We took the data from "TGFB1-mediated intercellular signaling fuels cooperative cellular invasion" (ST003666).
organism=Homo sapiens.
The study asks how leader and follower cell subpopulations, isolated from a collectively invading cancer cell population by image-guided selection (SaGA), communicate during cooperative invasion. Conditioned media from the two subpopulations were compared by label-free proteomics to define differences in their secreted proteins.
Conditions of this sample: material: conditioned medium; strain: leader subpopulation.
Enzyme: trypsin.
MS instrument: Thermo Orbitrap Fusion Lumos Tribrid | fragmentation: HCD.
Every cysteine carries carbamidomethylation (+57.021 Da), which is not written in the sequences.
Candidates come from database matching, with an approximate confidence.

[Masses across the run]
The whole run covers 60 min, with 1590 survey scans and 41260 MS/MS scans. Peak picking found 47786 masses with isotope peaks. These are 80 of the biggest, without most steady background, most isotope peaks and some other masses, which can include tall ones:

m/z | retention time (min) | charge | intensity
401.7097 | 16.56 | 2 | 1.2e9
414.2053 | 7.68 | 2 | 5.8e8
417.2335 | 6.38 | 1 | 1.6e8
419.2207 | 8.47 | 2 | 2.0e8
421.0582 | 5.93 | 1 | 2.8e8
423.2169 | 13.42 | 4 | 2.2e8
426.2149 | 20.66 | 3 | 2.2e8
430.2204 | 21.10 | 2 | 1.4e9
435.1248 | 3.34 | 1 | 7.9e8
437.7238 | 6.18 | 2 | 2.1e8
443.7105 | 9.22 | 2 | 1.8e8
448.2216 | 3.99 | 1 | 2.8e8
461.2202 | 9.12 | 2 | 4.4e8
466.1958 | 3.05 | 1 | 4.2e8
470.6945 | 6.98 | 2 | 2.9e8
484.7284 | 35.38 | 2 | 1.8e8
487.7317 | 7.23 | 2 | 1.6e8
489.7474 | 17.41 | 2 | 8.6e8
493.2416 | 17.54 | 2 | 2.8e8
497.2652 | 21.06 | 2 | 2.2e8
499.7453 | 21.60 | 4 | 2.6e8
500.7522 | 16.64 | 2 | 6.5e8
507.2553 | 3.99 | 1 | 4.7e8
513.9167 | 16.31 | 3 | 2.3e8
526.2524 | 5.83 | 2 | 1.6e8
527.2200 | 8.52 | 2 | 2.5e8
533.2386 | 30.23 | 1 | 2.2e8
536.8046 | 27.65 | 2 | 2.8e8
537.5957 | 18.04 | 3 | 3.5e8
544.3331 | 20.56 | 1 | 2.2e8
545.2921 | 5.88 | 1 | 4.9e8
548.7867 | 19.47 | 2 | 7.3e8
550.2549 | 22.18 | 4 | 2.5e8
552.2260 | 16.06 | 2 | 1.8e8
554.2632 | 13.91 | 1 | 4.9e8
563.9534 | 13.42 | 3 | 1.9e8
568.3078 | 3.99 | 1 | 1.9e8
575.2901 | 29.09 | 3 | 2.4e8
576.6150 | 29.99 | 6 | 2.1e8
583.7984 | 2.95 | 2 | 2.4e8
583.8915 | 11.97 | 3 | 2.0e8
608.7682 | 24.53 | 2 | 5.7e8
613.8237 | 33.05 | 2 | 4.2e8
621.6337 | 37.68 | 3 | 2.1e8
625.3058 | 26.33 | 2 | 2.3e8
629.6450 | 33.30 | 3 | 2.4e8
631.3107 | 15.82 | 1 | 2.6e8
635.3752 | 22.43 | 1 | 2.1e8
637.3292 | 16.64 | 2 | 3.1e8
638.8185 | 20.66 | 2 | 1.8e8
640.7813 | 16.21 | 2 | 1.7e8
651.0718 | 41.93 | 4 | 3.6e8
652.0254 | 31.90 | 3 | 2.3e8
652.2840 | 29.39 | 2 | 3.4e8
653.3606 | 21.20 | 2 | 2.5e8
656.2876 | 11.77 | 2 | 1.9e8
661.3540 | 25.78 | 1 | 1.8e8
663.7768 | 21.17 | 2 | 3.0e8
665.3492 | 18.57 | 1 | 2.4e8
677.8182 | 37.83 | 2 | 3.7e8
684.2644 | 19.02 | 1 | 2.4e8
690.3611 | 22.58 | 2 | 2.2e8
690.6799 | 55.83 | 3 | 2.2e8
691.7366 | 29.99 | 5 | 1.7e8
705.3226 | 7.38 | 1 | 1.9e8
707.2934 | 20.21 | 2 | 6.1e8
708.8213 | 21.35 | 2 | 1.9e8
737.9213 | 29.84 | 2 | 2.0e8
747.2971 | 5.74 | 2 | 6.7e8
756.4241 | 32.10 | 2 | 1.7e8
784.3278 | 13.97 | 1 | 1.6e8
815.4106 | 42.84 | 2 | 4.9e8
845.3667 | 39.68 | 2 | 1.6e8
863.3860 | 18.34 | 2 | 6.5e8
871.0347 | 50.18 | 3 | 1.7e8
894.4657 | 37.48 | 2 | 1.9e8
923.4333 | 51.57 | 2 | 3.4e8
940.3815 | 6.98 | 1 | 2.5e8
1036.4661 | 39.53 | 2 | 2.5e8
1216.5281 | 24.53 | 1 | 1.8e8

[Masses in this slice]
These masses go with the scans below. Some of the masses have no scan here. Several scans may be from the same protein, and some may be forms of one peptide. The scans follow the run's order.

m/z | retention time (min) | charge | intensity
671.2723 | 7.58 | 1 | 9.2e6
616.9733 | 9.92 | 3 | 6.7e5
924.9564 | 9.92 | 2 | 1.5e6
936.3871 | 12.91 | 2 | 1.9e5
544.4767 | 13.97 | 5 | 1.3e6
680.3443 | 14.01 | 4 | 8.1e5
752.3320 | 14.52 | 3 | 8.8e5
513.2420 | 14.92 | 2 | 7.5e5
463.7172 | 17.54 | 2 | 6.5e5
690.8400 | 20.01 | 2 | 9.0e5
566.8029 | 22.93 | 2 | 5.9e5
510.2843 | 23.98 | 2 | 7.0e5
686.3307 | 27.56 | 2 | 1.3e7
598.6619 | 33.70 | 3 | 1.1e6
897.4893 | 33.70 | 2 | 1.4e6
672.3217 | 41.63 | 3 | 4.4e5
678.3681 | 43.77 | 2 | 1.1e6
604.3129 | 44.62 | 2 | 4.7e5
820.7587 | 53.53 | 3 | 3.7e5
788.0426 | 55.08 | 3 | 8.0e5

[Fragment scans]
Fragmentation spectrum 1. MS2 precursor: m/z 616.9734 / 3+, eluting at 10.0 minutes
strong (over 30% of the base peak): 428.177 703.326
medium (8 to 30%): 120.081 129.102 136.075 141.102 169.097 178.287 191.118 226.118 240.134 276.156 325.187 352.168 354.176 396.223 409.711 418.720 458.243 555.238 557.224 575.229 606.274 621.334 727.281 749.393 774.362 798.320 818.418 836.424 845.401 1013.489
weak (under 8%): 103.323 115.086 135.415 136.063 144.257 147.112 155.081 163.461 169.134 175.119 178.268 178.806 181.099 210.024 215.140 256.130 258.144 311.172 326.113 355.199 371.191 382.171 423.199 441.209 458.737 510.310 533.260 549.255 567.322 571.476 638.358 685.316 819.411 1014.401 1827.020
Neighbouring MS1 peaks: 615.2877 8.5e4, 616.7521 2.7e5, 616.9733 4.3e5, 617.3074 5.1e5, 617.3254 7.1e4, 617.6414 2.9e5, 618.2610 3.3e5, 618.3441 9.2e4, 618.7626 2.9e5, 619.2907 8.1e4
Candidates:
* APVQPQQSPAAAPGGTDEK | near certain, 99%
Assigned peaks: 147.11 = y1 | 276.16 = y2 | 549.26 = y5 | 606.27 = y6 | 703.33 = y7 | 352.17 = y7²⁺ | 774.36 = y8 | 845.40 = y9 | 423.20 = y9²⁺ | 1013.49 = y11 | 169.10 = b2 | 396.22 = b4 | 621.33 = b6 | 749.39 = b7 | 836.42 = b8 | 129.10 = y1-H2O | 258.14 = y2-H2O | 685.32 = y7-H2O | 818.42 = b8-H2O | 141.10 = a2 | 155.08 = int PG | 226.12 = int QP | 240.13 = int PAA | 256.13 = int SPA | 311.17 = int PAAA | 325.19 = int PVQ | 354.18 = int QPQ | 428.18 = int PGGTD | 441.21 = int PQQS | 557.22 = int PGGTDE

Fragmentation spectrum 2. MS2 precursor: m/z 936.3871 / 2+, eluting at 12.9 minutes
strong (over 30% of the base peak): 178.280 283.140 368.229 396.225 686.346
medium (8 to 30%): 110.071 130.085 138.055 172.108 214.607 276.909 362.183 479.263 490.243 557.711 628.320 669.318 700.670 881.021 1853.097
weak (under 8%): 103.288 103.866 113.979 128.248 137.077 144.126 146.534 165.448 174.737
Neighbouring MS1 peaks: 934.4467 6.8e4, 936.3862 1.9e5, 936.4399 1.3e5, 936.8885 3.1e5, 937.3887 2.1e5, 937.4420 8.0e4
Candidates:
* [-17.0265]-QLHQSCQTDDGEDDLK | toss-up, 60%
Assigned peaks: 362.18 = b3 | 490.24 = b4 | 130.09 = y1-NH3 | 110.07 = imm. H

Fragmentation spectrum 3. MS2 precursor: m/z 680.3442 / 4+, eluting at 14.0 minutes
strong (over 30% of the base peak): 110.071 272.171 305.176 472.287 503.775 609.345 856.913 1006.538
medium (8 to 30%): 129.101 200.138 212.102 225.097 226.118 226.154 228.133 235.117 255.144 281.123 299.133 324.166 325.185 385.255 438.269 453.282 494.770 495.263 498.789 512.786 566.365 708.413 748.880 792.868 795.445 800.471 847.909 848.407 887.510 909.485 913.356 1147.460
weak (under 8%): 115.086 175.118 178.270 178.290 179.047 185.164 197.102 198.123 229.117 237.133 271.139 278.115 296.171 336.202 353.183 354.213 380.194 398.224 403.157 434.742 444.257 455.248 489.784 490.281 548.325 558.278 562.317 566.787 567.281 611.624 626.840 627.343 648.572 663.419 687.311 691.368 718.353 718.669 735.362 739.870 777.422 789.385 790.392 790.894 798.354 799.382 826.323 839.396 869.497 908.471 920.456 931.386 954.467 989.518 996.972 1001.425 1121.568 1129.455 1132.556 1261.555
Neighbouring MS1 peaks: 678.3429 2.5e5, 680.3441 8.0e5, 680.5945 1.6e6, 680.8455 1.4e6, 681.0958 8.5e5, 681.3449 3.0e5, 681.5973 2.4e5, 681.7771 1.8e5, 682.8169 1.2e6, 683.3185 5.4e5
Candidates:
* KPQVLPHSHVEEDTDPNSVHSIPR | near certain, 99%
Assigned peaks: 175.12 = y1 | 272.17 = y2 | 385.26 = y3 | 472.29 = y4 | 609.35 = y5 | 305.18 = y5²⁺ | 708.41 = y6 | 795.45 = y7 | 398.22 = y7²⁺ | 909.49 = y8 | 455.25 = y8²⁺ | 1006.54 = y9 | 503.78 = y9²⁺ | 1121.57 = y10 | 847.91 = y15²⁺ | 226.15 = b2 | 354.21 = b3 | 453.28 = b4 | 566.37 = b5 | 663.42 = b6 | 800.47 = b7 | 887.51 = b8 | 444.26 = b8²⁺ | 512.79 = b9²⁺ | 562.32 = b10²⁺ | 626.84 = b11²⁺ | 691.37 = b12²⁺ | 748.88 = b13²⁺ | 856.91 = b15²⁺ | 255.14 = y2-NH3 | 228.13 = y4-NH3²⁺ | 296.17 = y5-H2O²⁺ | 989.52 = y9-NH3 | 494.77 = y9-H2O²⁺ | 495.26 = y9-NH3²⁺ | 839.40 = y15-NH3²⁺ | 336.20 = b3-H2O | 869.50 = b8-H2O | 739.87 = b13-H2O²⁺ | 790.39 = b14-H2O²⁺ | 790.89 = b14-NH3²⁺ | 848.41 = b15-NH3²⁺ | 996.97 = b18-H2O²⁺ | 197.10 = int HS-CO | 198.12 = int PQ-CO | 212.10 = int PN | 225.10 = int HS | 226.12 = int PQ | 229.12 = int VE | 235.12 = int PH | 237.13 = int HV | 281.12 = int PNS-H2O | 299.13 = int PNS | 324.17 = int SHV | 325.19 = int PQV | 438.27 = int PQVL | 558.28 = int PHSHV | 110.07 = imm. H | 627.34 = b11²⁺ M+1

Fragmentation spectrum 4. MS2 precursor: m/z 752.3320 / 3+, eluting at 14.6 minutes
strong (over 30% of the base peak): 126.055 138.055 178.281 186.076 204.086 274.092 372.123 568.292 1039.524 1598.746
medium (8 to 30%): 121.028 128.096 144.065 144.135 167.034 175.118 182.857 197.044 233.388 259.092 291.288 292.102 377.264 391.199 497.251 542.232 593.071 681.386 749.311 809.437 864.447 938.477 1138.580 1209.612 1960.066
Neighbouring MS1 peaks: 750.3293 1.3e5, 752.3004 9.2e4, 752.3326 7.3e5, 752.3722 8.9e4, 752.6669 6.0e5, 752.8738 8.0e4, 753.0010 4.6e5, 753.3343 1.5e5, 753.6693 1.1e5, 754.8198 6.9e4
Candidates:
* EEMAVT[+656.2276]EQLAAGGHR | very likely, 90%
Assigned peaks: 175.12 = y1 | 497.25 = y5 | 568.29 = y6 | 681.39 = y7 | 809.44 = y8 | 938.48 = y9 | 1039.52 = y10 | 1138.58 = y11 | 1209.61 = y12 | 259.09 = b2 | 372.12 = b3-H2O | 542.23 = b5-H2O | 138.06 = HexNAc fragment oxonium | 144.07 = HexNAc fragment oxonium | 186.08 = HexNAc-H2O oxonium | 204.09 = HexNAc oxonium | 274.09 = NeuAc-H2O oxonium | 292.10 = NeuAc oxonium | 1598.75 = Y0

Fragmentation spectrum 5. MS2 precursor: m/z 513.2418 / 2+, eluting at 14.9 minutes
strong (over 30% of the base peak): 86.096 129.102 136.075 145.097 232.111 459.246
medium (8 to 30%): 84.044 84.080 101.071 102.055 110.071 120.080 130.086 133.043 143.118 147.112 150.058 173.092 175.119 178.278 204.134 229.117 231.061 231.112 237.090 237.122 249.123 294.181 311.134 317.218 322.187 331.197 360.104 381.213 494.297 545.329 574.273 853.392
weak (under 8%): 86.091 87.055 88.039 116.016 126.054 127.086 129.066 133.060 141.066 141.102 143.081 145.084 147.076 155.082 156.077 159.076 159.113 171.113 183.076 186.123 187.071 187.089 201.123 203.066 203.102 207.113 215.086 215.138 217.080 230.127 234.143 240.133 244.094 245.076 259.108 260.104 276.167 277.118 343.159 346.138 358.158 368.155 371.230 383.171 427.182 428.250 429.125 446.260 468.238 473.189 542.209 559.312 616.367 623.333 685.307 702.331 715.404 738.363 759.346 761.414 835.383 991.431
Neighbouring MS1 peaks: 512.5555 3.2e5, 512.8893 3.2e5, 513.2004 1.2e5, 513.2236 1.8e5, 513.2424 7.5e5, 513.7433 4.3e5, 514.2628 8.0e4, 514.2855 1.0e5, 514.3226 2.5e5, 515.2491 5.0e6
Candidates:
* TADDELSFK | near certain, 99%
Assigned peaks: 147.11 = y1 | 294.18 = y2 | 381.21 = y3 | 494.30 = y4 | 623.33 = y5 | 738.36 = y6 | 853.39 = y7 | 173.09 = b2 | 129.10 = y1-H2O | 130.09 = y1-NH3 | 835.38 = y7-H2O | 155.08 = b2-H2O | 145.10 = a2 | 358.16 = int DEL | 360.10 = int DDE | 473.19 = int DDEL | 84.04 = imm. E-H2O | 84.08 = imm. K-NH3 | 86.10 = imm. L/I | 88.04 = imm. D | 102.06 = imm. E | 120.08 = imm. F

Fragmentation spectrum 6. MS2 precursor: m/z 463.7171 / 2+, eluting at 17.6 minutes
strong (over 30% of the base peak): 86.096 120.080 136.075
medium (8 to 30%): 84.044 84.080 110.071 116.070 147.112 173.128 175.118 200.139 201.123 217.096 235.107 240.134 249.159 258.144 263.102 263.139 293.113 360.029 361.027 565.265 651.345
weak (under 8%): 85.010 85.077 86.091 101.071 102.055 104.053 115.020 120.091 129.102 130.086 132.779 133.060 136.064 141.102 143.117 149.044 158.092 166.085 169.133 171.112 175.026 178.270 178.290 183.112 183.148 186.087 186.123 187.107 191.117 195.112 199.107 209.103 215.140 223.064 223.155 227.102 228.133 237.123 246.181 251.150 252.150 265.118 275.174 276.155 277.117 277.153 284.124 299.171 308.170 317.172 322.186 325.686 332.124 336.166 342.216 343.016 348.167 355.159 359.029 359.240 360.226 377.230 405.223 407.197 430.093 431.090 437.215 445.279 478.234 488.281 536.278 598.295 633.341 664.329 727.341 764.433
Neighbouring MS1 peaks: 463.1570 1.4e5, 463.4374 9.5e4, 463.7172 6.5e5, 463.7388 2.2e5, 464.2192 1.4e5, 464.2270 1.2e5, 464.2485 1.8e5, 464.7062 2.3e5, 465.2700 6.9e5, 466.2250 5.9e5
Candidates:
* FDVSAMEK | near certain, 99%
Assigned peaks: 147.11 = y1 | 276.16 = y2 | 407.20 = y3 | 478.23 = y4 | 565.27 = y5 | 664.33 = y6 | 263.10 = b2 | 129.10 = y1-H2O | 130.09 = y1-NH3 | 258.14 = y2-H2O | 235.11 = a2 | 84.04 = imm. E-H2O | 84.08 = imm. K-NH3 | 102.06 = imm. E | 104.05 = imm. M | 120.08 = imm. F
Likely co-fragmented peptide: YLYEIAR, charge 2, m/z 464.25; its peaks: 175.12 = y1 | 277.15 = b2 | 359.24 = y3 | 488.28 = y4 | 651.35 = y5 | 764.43 = y6

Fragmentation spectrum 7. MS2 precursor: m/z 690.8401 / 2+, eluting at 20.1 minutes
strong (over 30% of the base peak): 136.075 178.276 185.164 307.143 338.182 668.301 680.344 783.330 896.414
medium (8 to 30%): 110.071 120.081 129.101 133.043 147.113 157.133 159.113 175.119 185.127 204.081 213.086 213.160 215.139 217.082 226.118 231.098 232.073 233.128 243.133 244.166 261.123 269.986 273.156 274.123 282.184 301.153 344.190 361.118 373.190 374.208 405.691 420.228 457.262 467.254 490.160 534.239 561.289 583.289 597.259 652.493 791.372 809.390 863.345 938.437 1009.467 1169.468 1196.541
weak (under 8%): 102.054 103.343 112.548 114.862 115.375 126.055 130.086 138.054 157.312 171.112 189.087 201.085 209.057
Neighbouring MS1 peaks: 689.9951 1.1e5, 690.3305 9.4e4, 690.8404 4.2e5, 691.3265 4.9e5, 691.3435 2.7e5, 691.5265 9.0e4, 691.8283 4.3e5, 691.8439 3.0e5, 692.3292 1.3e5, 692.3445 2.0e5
Candidates:
* LASGGVLDASGDYR | near certain, 99%
Assigned peaks: 175.12 = y1 | 338.18 = y2 | 597.26 = y5 | 668.30 = y6 | 783.33 = y7 | 896.41 = y8 | 1196.54 = y12 | 185.13 = b2 | 467.25 = b6-H2O | 157.13 = a2 | 244.17 = a3 | 301.15 = int SGGV | 136.08 = imm. Y

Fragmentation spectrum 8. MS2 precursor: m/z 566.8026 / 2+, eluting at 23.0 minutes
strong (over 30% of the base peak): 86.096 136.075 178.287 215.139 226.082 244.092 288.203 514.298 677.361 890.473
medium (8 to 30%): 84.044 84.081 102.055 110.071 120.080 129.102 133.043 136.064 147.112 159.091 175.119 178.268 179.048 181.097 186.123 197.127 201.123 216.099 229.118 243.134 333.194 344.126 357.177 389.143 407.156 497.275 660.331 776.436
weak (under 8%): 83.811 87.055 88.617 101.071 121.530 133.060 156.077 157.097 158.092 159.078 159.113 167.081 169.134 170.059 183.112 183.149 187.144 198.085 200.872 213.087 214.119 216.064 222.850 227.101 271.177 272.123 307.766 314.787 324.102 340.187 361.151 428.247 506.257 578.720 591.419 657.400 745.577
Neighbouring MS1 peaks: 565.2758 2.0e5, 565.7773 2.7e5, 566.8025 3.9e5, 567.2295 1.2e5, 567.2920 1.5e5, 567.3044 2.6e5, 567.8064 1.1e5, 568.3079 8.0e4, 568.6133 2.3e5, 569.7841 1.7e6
Candidates:
* LENVYPELR | near certain, 99%
Assigned peaks: 175.12 = y1 | 288.20 = y2 | 514.30 = y4 | 677.36 = y5 | 776.44 = y6 | 890.47 = y7 | 243.13 = b2 | 357.18 = b3 | 158.09 = y1-NH3 | 271.18 = y2-NH3 | 497.28 = y4-NH3 | 660.33 = y5-NH3 | 215.14 = a2 | 186.12 = int NV-CO | 214.12 = int NV | 216.10 = int EN-CO | 226.08 = int EN-H2O | 227.10 = int PE | 244.09 = int EN | 340.19 = int PEL | 84.04 = imm. E-H2O | 86.10 = imm. L/I | 87.06 = imm. N | 102.06 = imm. E | 136.08 = imm. Y

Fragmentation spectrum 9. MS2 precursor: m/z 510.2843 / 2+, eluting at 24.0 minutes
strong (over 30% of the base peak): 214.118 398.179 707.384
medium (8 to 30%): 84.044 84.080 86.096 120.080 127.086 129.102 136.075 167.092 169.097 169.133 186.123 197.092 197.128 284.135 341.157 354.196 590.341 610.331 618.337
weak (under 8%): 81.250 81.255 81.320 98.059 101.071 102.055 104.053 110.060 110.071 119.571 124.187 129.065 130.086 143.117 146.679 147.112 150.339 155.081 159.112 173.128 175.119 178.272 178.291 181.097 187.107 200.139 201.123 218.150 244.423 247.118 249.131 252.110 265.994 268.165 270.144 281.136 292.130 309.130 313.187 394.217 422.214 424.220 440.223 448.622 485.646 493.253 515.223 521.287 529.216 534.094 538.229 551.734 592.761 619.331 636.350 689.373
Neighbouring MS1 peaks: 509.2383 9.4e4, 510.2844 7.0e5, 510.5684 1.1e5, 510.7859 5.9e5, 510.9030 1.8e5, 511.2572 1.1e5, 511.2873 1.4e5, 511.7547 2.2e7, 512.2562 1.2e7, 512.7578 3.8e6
Candidates:
* VNVPVIGGHAG | near certain, 99%
Assigned peaks: 284.14 = y3 | 341.16 = y4 | 398.18 = y5 | 610.33 = y7 | 707.38 = y8 | 354.20 = y8²⁺ | 214.12 = b2 | 313.19 = b3 | 129.07 = y2-H2O | 197.09 = b2-NH3 | 186.12 = a2 | 169.13 = int VP-CO | 197.13 = int VP | 252.11 = int GGH | 86.10 = imm. L/I | 110.07 = imm. H

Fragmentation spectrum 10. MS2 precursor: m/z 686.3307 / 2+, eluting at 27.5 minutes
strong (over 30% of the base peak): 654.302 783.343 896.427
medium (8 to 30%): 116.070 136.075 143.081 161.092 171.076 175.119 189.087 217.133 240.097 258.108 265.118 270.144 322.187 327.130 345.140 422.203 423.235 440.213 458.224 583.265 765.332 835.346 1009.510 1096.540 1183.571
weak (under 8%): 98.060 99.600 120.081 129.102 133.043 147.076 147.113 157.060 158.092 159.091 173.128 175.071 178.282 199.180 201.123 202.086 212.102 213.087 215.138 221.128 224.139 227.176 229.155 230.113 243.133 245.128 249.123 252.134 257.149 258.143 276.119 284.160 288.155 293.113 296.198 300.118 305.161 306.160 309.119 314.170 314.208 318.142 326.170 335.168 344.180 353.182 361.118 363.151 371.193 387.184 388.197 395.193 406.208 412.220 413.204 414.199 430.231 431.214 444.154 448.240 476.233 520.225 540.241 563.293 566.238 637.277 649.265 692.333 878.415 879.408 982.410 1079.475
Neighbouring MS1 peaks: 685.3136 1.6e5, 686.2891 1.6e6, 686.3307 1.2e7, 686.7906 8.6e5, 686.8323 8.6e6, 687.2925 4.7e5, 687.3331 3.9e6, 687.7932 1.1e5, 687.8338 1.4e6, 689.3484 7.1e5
Candidates:
* TSSSRSSSRSSSR | very likely, 90%
Assigned peaks: 175.12 = y1 | 1009.51 = y9 | 1096.54 = y10 | 1183.57 = y11 | 189.09 = b2 | 276.12 = b3 | 363.15 = b4 | 158.09 = y1-NH3 | 171.08 = b2-H2O | 258.11 = b3-H2O | 345.14 = b4-H2O | 161.09 = a2
Likely co-fragmented peptide: YEPFWEDEEK, charge 2, m/z 686.29; its peaks: 147.11 = y1 | 293.11 = b2 | 520.23 = y4 | 649.27 = y5 | 835.35 = y6 | 982.41 = y7

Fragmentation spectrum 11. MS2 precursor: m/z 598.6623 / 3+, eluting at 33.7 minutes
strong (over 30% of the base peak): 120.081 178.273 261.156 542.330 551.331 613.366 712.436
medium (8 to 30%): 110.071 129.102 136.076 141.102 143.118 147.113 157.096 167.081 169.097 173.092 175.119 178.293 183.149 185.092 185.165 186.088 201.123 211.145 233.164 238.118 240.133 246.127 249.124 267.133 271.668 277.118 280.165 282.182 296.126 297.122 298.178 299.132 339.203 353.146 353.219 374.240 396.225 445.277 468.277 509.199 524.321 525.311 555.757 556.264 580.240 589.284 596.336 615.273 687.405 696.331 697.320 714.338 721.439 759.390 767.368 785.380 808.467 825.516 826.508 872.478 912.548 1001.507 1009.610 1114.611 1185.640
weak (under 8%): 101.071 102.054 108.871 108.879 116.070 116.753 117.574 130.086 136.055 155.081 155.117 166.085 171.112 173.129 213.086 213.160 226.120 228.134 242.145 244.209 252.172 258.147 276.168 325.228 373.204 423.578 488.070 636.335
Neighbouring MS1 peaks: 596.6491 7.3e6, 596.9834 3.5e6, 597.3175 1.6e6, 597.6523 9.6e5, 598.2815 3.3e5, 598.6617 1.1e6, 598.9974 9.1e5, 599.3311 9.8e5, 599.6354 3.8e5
Candidates:
* QGQETAVAPSLVAPALNK | near certain, 99%
Assigned peaks: 147.11 = y1 | 261.16 = y2 | 374.24 = y3 | 445.28 = y4 | 542.33 = y5 | 271.67 = y5²⁺ | 613.37 = y6 | 712.44 = y7 | 825.52 = y8 | 912.55 = y9 | 1009.61 = y10 | 186.09 = b2 | 615.27 = b6 | 714.34 = b7 | 785.38 = b8 | 129.10 = y1-H2O | 130.09 = y1-NH3 | 596.34 = y6-NH3 | 297.12 = b3-NH3 | 696.33 = b7-H2O | 697.32 = b7-NH3 | 767.37 = b8-H2O | 101.07 = a1 | 240.13 = int APA | 280.17 = int PSL-H2O | 282.18 = int PAL | 298.18 = int PSL | 339.20 = int AVAP | 353.22 = int APAL | 396.23 = int PALN | 102.05 = imm. E

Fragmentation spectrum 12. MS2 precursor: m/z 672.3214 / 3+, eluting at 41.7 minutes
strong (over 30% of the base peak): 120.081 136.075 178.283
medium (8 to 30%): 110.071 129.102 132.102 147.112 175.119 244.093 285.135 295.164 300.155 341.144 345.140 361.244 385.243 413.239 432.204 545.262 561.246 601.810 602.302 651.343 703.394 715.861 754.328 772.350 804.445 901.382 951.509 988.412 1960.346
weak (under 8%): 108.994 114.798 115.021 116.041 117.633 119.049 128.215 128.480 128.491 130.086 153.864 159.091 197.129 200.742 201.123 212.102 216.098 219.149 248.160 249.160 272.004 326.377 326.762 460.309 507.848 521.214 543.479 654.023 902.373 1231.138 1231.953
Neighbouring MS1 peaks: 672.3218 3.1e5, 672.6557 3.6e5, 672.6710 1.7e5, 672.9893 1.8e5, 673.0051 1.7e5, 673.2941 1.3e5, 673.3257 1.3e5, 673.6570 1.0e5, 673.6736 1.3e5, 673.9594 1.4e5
Candidates:
* FHFEPNEYFTNEVLTK | near certain, 99%
Assigned peaks: 147.11 = y1 | 248.16 = y2 | 361.24 = y3 | 460.31 = y4 | 703.39 = y6 | 804.45 = y7 | 951.51 = y8 | 285.14 = b2 | 432.20 = b3 | 561.25 = b4 | 772.35 = b6 | 901.38 = b7 | 129.10 = y1-H2O | 130.09 = y1-NH3 | 754.33 = b6-H2O | 212.10 = int PN | 216.10 = int TN | 244.09 = int NE | 341.14 = int EPN | 345.14 = int TNE | 110.07 = imm. H | 120.08 = imm. F | 136.08 = imm. Y

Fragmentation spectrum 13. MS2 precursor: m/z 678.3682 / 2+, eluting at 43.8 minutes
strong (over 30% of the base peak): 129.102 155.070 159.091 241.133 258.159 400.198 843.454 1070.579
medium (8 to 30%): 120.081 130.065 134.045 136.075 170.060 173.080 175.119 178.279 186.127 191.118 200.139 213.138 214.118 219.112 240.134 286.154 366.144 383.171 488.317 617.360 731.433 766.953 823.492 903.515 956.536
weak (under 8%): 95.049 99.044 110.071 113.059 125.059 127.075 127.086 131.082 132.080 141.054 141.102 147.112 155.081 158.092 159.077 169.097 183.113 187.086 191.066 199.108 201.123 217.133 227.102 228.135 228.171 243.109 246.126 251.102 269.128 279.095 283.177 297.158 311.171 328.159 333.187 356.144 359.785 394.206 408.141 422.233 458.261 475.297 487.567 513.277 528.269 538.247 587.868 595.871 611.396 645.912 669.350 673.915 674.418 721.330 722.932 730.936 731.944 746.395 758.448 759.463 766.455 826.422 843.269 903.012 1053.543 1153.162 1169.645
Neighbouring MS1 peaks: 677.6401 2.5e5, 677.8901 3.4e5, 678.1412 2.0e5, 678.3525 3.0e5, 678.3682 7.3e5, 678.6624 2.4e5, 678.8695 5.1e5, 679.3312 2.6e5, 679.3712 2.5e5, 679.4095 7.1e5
Candidates:
* WVNLPEESLLR | near certain, 99%
Assigned peaks: 175.12 = y1 | 488.32 = y4 | 617.36 = y5 | 746.40 = y6 | 843.45 = y7 | 422.23 = y7²⁺ | 956.54 = y8 | 1070.58 = y9 | 1169.65 = y10 | 286.15 = b2 | 400.20 = b3 | 513.28 = b4 | 158.09 = y1-NH3 | 826.42 = y7-NH3 | 1053.54 = y9-NH3 | 383.17 = b3-NH3 | 258.16 = a2 | 183.11 = int SL-H2O | 199.11 = int PE-CO | 200.14 = int NL-CO | 201.12 = int SL | 214.12 = int VN | 227.10 = int PE | 228.14 = int NL | 356.14 = int PEE | 159.09 = imm. W

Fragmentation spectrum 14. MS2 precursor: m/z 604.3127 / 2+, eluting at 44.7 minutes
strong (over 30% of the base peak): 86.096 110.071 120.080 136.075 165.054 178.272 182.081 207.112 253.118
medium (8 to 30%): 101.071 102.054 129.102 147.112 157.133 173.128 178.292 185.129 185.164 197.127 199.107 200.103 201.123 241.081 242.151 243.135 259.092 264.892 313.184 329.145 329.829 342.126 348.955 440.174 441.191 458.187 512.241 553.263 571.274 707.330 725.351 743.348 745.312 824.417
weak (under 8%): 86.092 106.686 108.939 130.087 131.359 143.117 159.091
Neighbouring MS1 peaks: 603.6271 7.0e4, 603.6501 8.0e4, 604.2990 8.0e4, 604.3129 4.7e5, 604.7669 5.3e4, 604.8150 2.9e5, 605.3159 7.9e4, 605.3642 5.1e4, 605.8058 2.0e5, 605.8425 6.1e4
Candidates:
* EEAQLATVLAY | near certain, 99%
Assigned peaks: 182.08 = y1 | 253.12 = y2 | 259.09 = b2 | 458.19 = b4 | 571.27 = b5 | 743.35 = b7 | 241.08 = b2-H2O | 440.17 = b4-H2O | 553.26 = b5-H2O | 725.35 = b7-H2O | 824.42 = b8-H2O | 102.05 = a1 | 157.13 = int LA-CO | 173.13 = int TV-CO | 185.13 = int LA | 200.10 = int AQ | 201.12 = int TV | 242.15 = int QL | 313.18 = int AQL | 329.15 = int EAQ | 86.10 = imm. L/I | 101.07 = imm. Q | 136.08 = imm. Y

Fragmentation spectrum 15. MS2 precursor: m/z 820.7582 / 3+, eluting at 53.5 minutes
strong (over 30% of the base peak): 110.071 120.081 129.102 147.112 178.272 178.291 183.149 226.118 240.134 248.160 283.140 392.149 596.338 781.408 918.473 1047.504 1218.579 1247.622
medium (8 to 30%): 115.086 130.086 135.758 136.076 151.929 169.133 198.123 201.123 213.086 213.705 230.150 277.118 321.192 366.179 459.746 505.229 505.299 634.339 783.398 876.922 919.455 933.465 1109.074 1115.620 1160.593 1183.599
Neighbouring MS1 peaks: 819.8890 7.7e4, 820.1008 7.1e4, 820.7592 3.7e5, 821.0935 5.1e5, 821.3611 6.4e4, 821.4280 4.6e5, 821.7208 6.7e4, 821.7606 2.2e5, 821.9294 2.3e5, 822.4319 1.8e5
Candidates:
* LPQGTVIFEDISIEHFEGTVTK | very likely, 90%
Assigned peaks: 147.11 = y1 | 248.16 = y2 | 505.30 = y5 | 634.34 = y6 | 781.41 = y7 | 918.47 = y8 | 1047.50 = y9 | 1160.59 = y10 | 1247.62 = y11 | 596.34 = b6 | 129.10 = y1-H2O | 130.09 = y1-NH3 | 230.15 = y2-H2O | 321.19 = b3-H2O | 183.15 = a2 | 198.12 = int PQ-CO | 201.12 = int TV | 226.12 = int PQ | 277.12 = int FE | 283.14 = int PQG | 505.23 = int IFED | 110.07 = imm. H | 120.08 = imm. F

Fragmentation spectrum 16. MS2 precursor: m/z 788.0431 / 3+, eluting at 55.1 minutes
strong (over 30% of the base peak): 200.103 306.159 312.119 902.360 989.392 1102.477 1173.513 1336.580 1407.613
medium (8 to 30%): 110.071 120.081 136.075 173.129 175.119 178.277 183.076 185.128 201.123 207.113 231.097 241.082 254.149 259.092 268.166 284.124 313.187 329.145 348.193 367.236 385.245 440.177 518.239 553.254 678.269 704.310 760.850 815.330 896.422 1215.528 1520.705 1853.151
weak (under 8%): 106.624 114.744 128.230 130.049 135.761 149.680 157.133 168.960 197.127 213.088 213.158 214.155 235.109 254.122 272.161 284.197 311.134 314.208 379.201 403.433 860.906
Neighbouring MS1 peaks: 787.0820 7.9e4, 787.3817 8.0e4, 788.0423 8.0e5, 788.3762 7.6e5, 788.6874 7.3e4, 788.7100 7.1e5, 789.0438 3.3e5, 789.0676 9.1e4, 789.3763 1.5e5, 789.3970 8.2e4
Relative to scan 14, this peptide measures about 1154.50 Da heavier. The peaks in common include that scan's b2. Shifted by that mass: that scan's y1 to 1336.58 (y11 here), y2 to 1407.61 (y12 here).
Candidates:
* EEAQLATVLAYALSSHCPDMR | near certain, 99%
Assigned peaks: 175.12 = y1 | 306.16 = y2 | 518.24 = y4 | 678.27 = y5 | 815.33 = y6 | 902.36 = y7 | 989.39 = y8 | 1102.48 = y9 | 1173.51 = y10 | 1336.58 = y11 | 1407.61 = y12 | 704.31 = y12²⁺ | 1520.71 = y13 | 760.85 = y13²⁺ | 860.91 = y15²⁺ | 896.42 = y16²⁺ | 259.09 = b2 | 241.08 = b2-H2O | 312.12 = b3-H2O | 440.18 = b4-H2O | 231.10 = a2 | 157.13 = int LA-CO | 173.13 = int TV-CO | 185.13 = int LA | 200.10 = int AQ | 201.12 = int TV | 207.11 = int AY-CO | 213.09 = int PD | 213.16 = int VL | 235.11 = int AY | 254.15 = int ATV-H2O | 272.16 = int ATV | 284.20 = int VLA | 311.13 = int EAQ-H2O | 313.19 = int AQL | 314.21 = int TVL | 329.15 = int EAQ | 348.19 = int LAY | 385.25 = int LATV | 110.07 = imm. H | 136.08 = imm. Y

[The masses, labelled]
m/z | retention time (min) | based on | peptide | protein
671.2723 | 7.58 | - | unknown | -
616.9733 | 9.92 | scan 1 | APVQPQQSPAAAPGGTDEK | PSMD2
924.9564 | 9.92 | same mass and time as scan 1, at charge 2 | APVQPQQSPAAAPGGTDEK | PSMD2
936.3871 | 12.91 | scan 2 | [-17.0265]-QLHQSCQTDDGEDDLK (uncertain) | COPS2, if the peptide is right
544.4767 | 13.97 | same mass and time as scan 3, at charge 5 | KPQVLPHSHVEEDTDPNSVHSIPR | FBLN2
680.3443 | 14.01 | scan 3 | KPQVLPHSHVEEDTDPNSVHSIPR | FBLN2
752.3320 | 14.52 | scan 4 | EEMAVT[+656.2276]EQLAAGGHR | FBLN2
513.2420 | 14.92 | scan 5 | TADDELSFK | GRB2
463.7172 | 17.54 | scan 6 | FDVSAMEK | TGFB2
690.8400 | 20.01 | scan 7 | LASGGVLDASGDYR | B4GAT1
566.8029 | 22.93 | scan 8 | LENVYPELR | GALNT2
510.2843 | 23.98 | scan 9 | VNVPVIGGHAG | MDH2
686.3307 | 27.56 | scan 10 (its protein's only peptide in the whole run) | TSSSRSSSRSSSR | CLASRP (rests on one peptide)
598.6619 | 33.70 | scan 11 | QGQETAVAPSLVAPALNK | MAPRE1
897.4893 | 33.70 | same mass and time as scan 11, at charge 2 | QGQETAVAPSLVAPALNK | MAPRE1
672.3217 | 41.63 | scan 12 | FHFEPNEYFTNEVLTK | NAP1L1
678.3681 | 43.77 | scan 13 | WVNLPEESLLR | B4GAT1
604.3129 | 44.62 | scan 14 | EEAQLATVLAY | B4GAT1
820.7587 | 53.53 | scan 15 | LPQGTVIFEDISIEHFEGTVTK | CSDE1
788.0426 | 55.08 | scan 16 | EEAQLATVLAYALSSHCPDMR | B4GAT1

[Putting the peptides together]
- Scans 3 and 4: 2 peptides of Fibulin-2 (FBLN2, P98095). These scans cover residues 288-302 and 408-431 of its 1184 residues.
- Scans 7, 13, 14 and 16: 4 peptides of Beta-1,4-glucuronyltransferase 1 (B4GAT1, O43505). These scans cover residues 67-80, 130-150 and 304-314 of its 415 residues.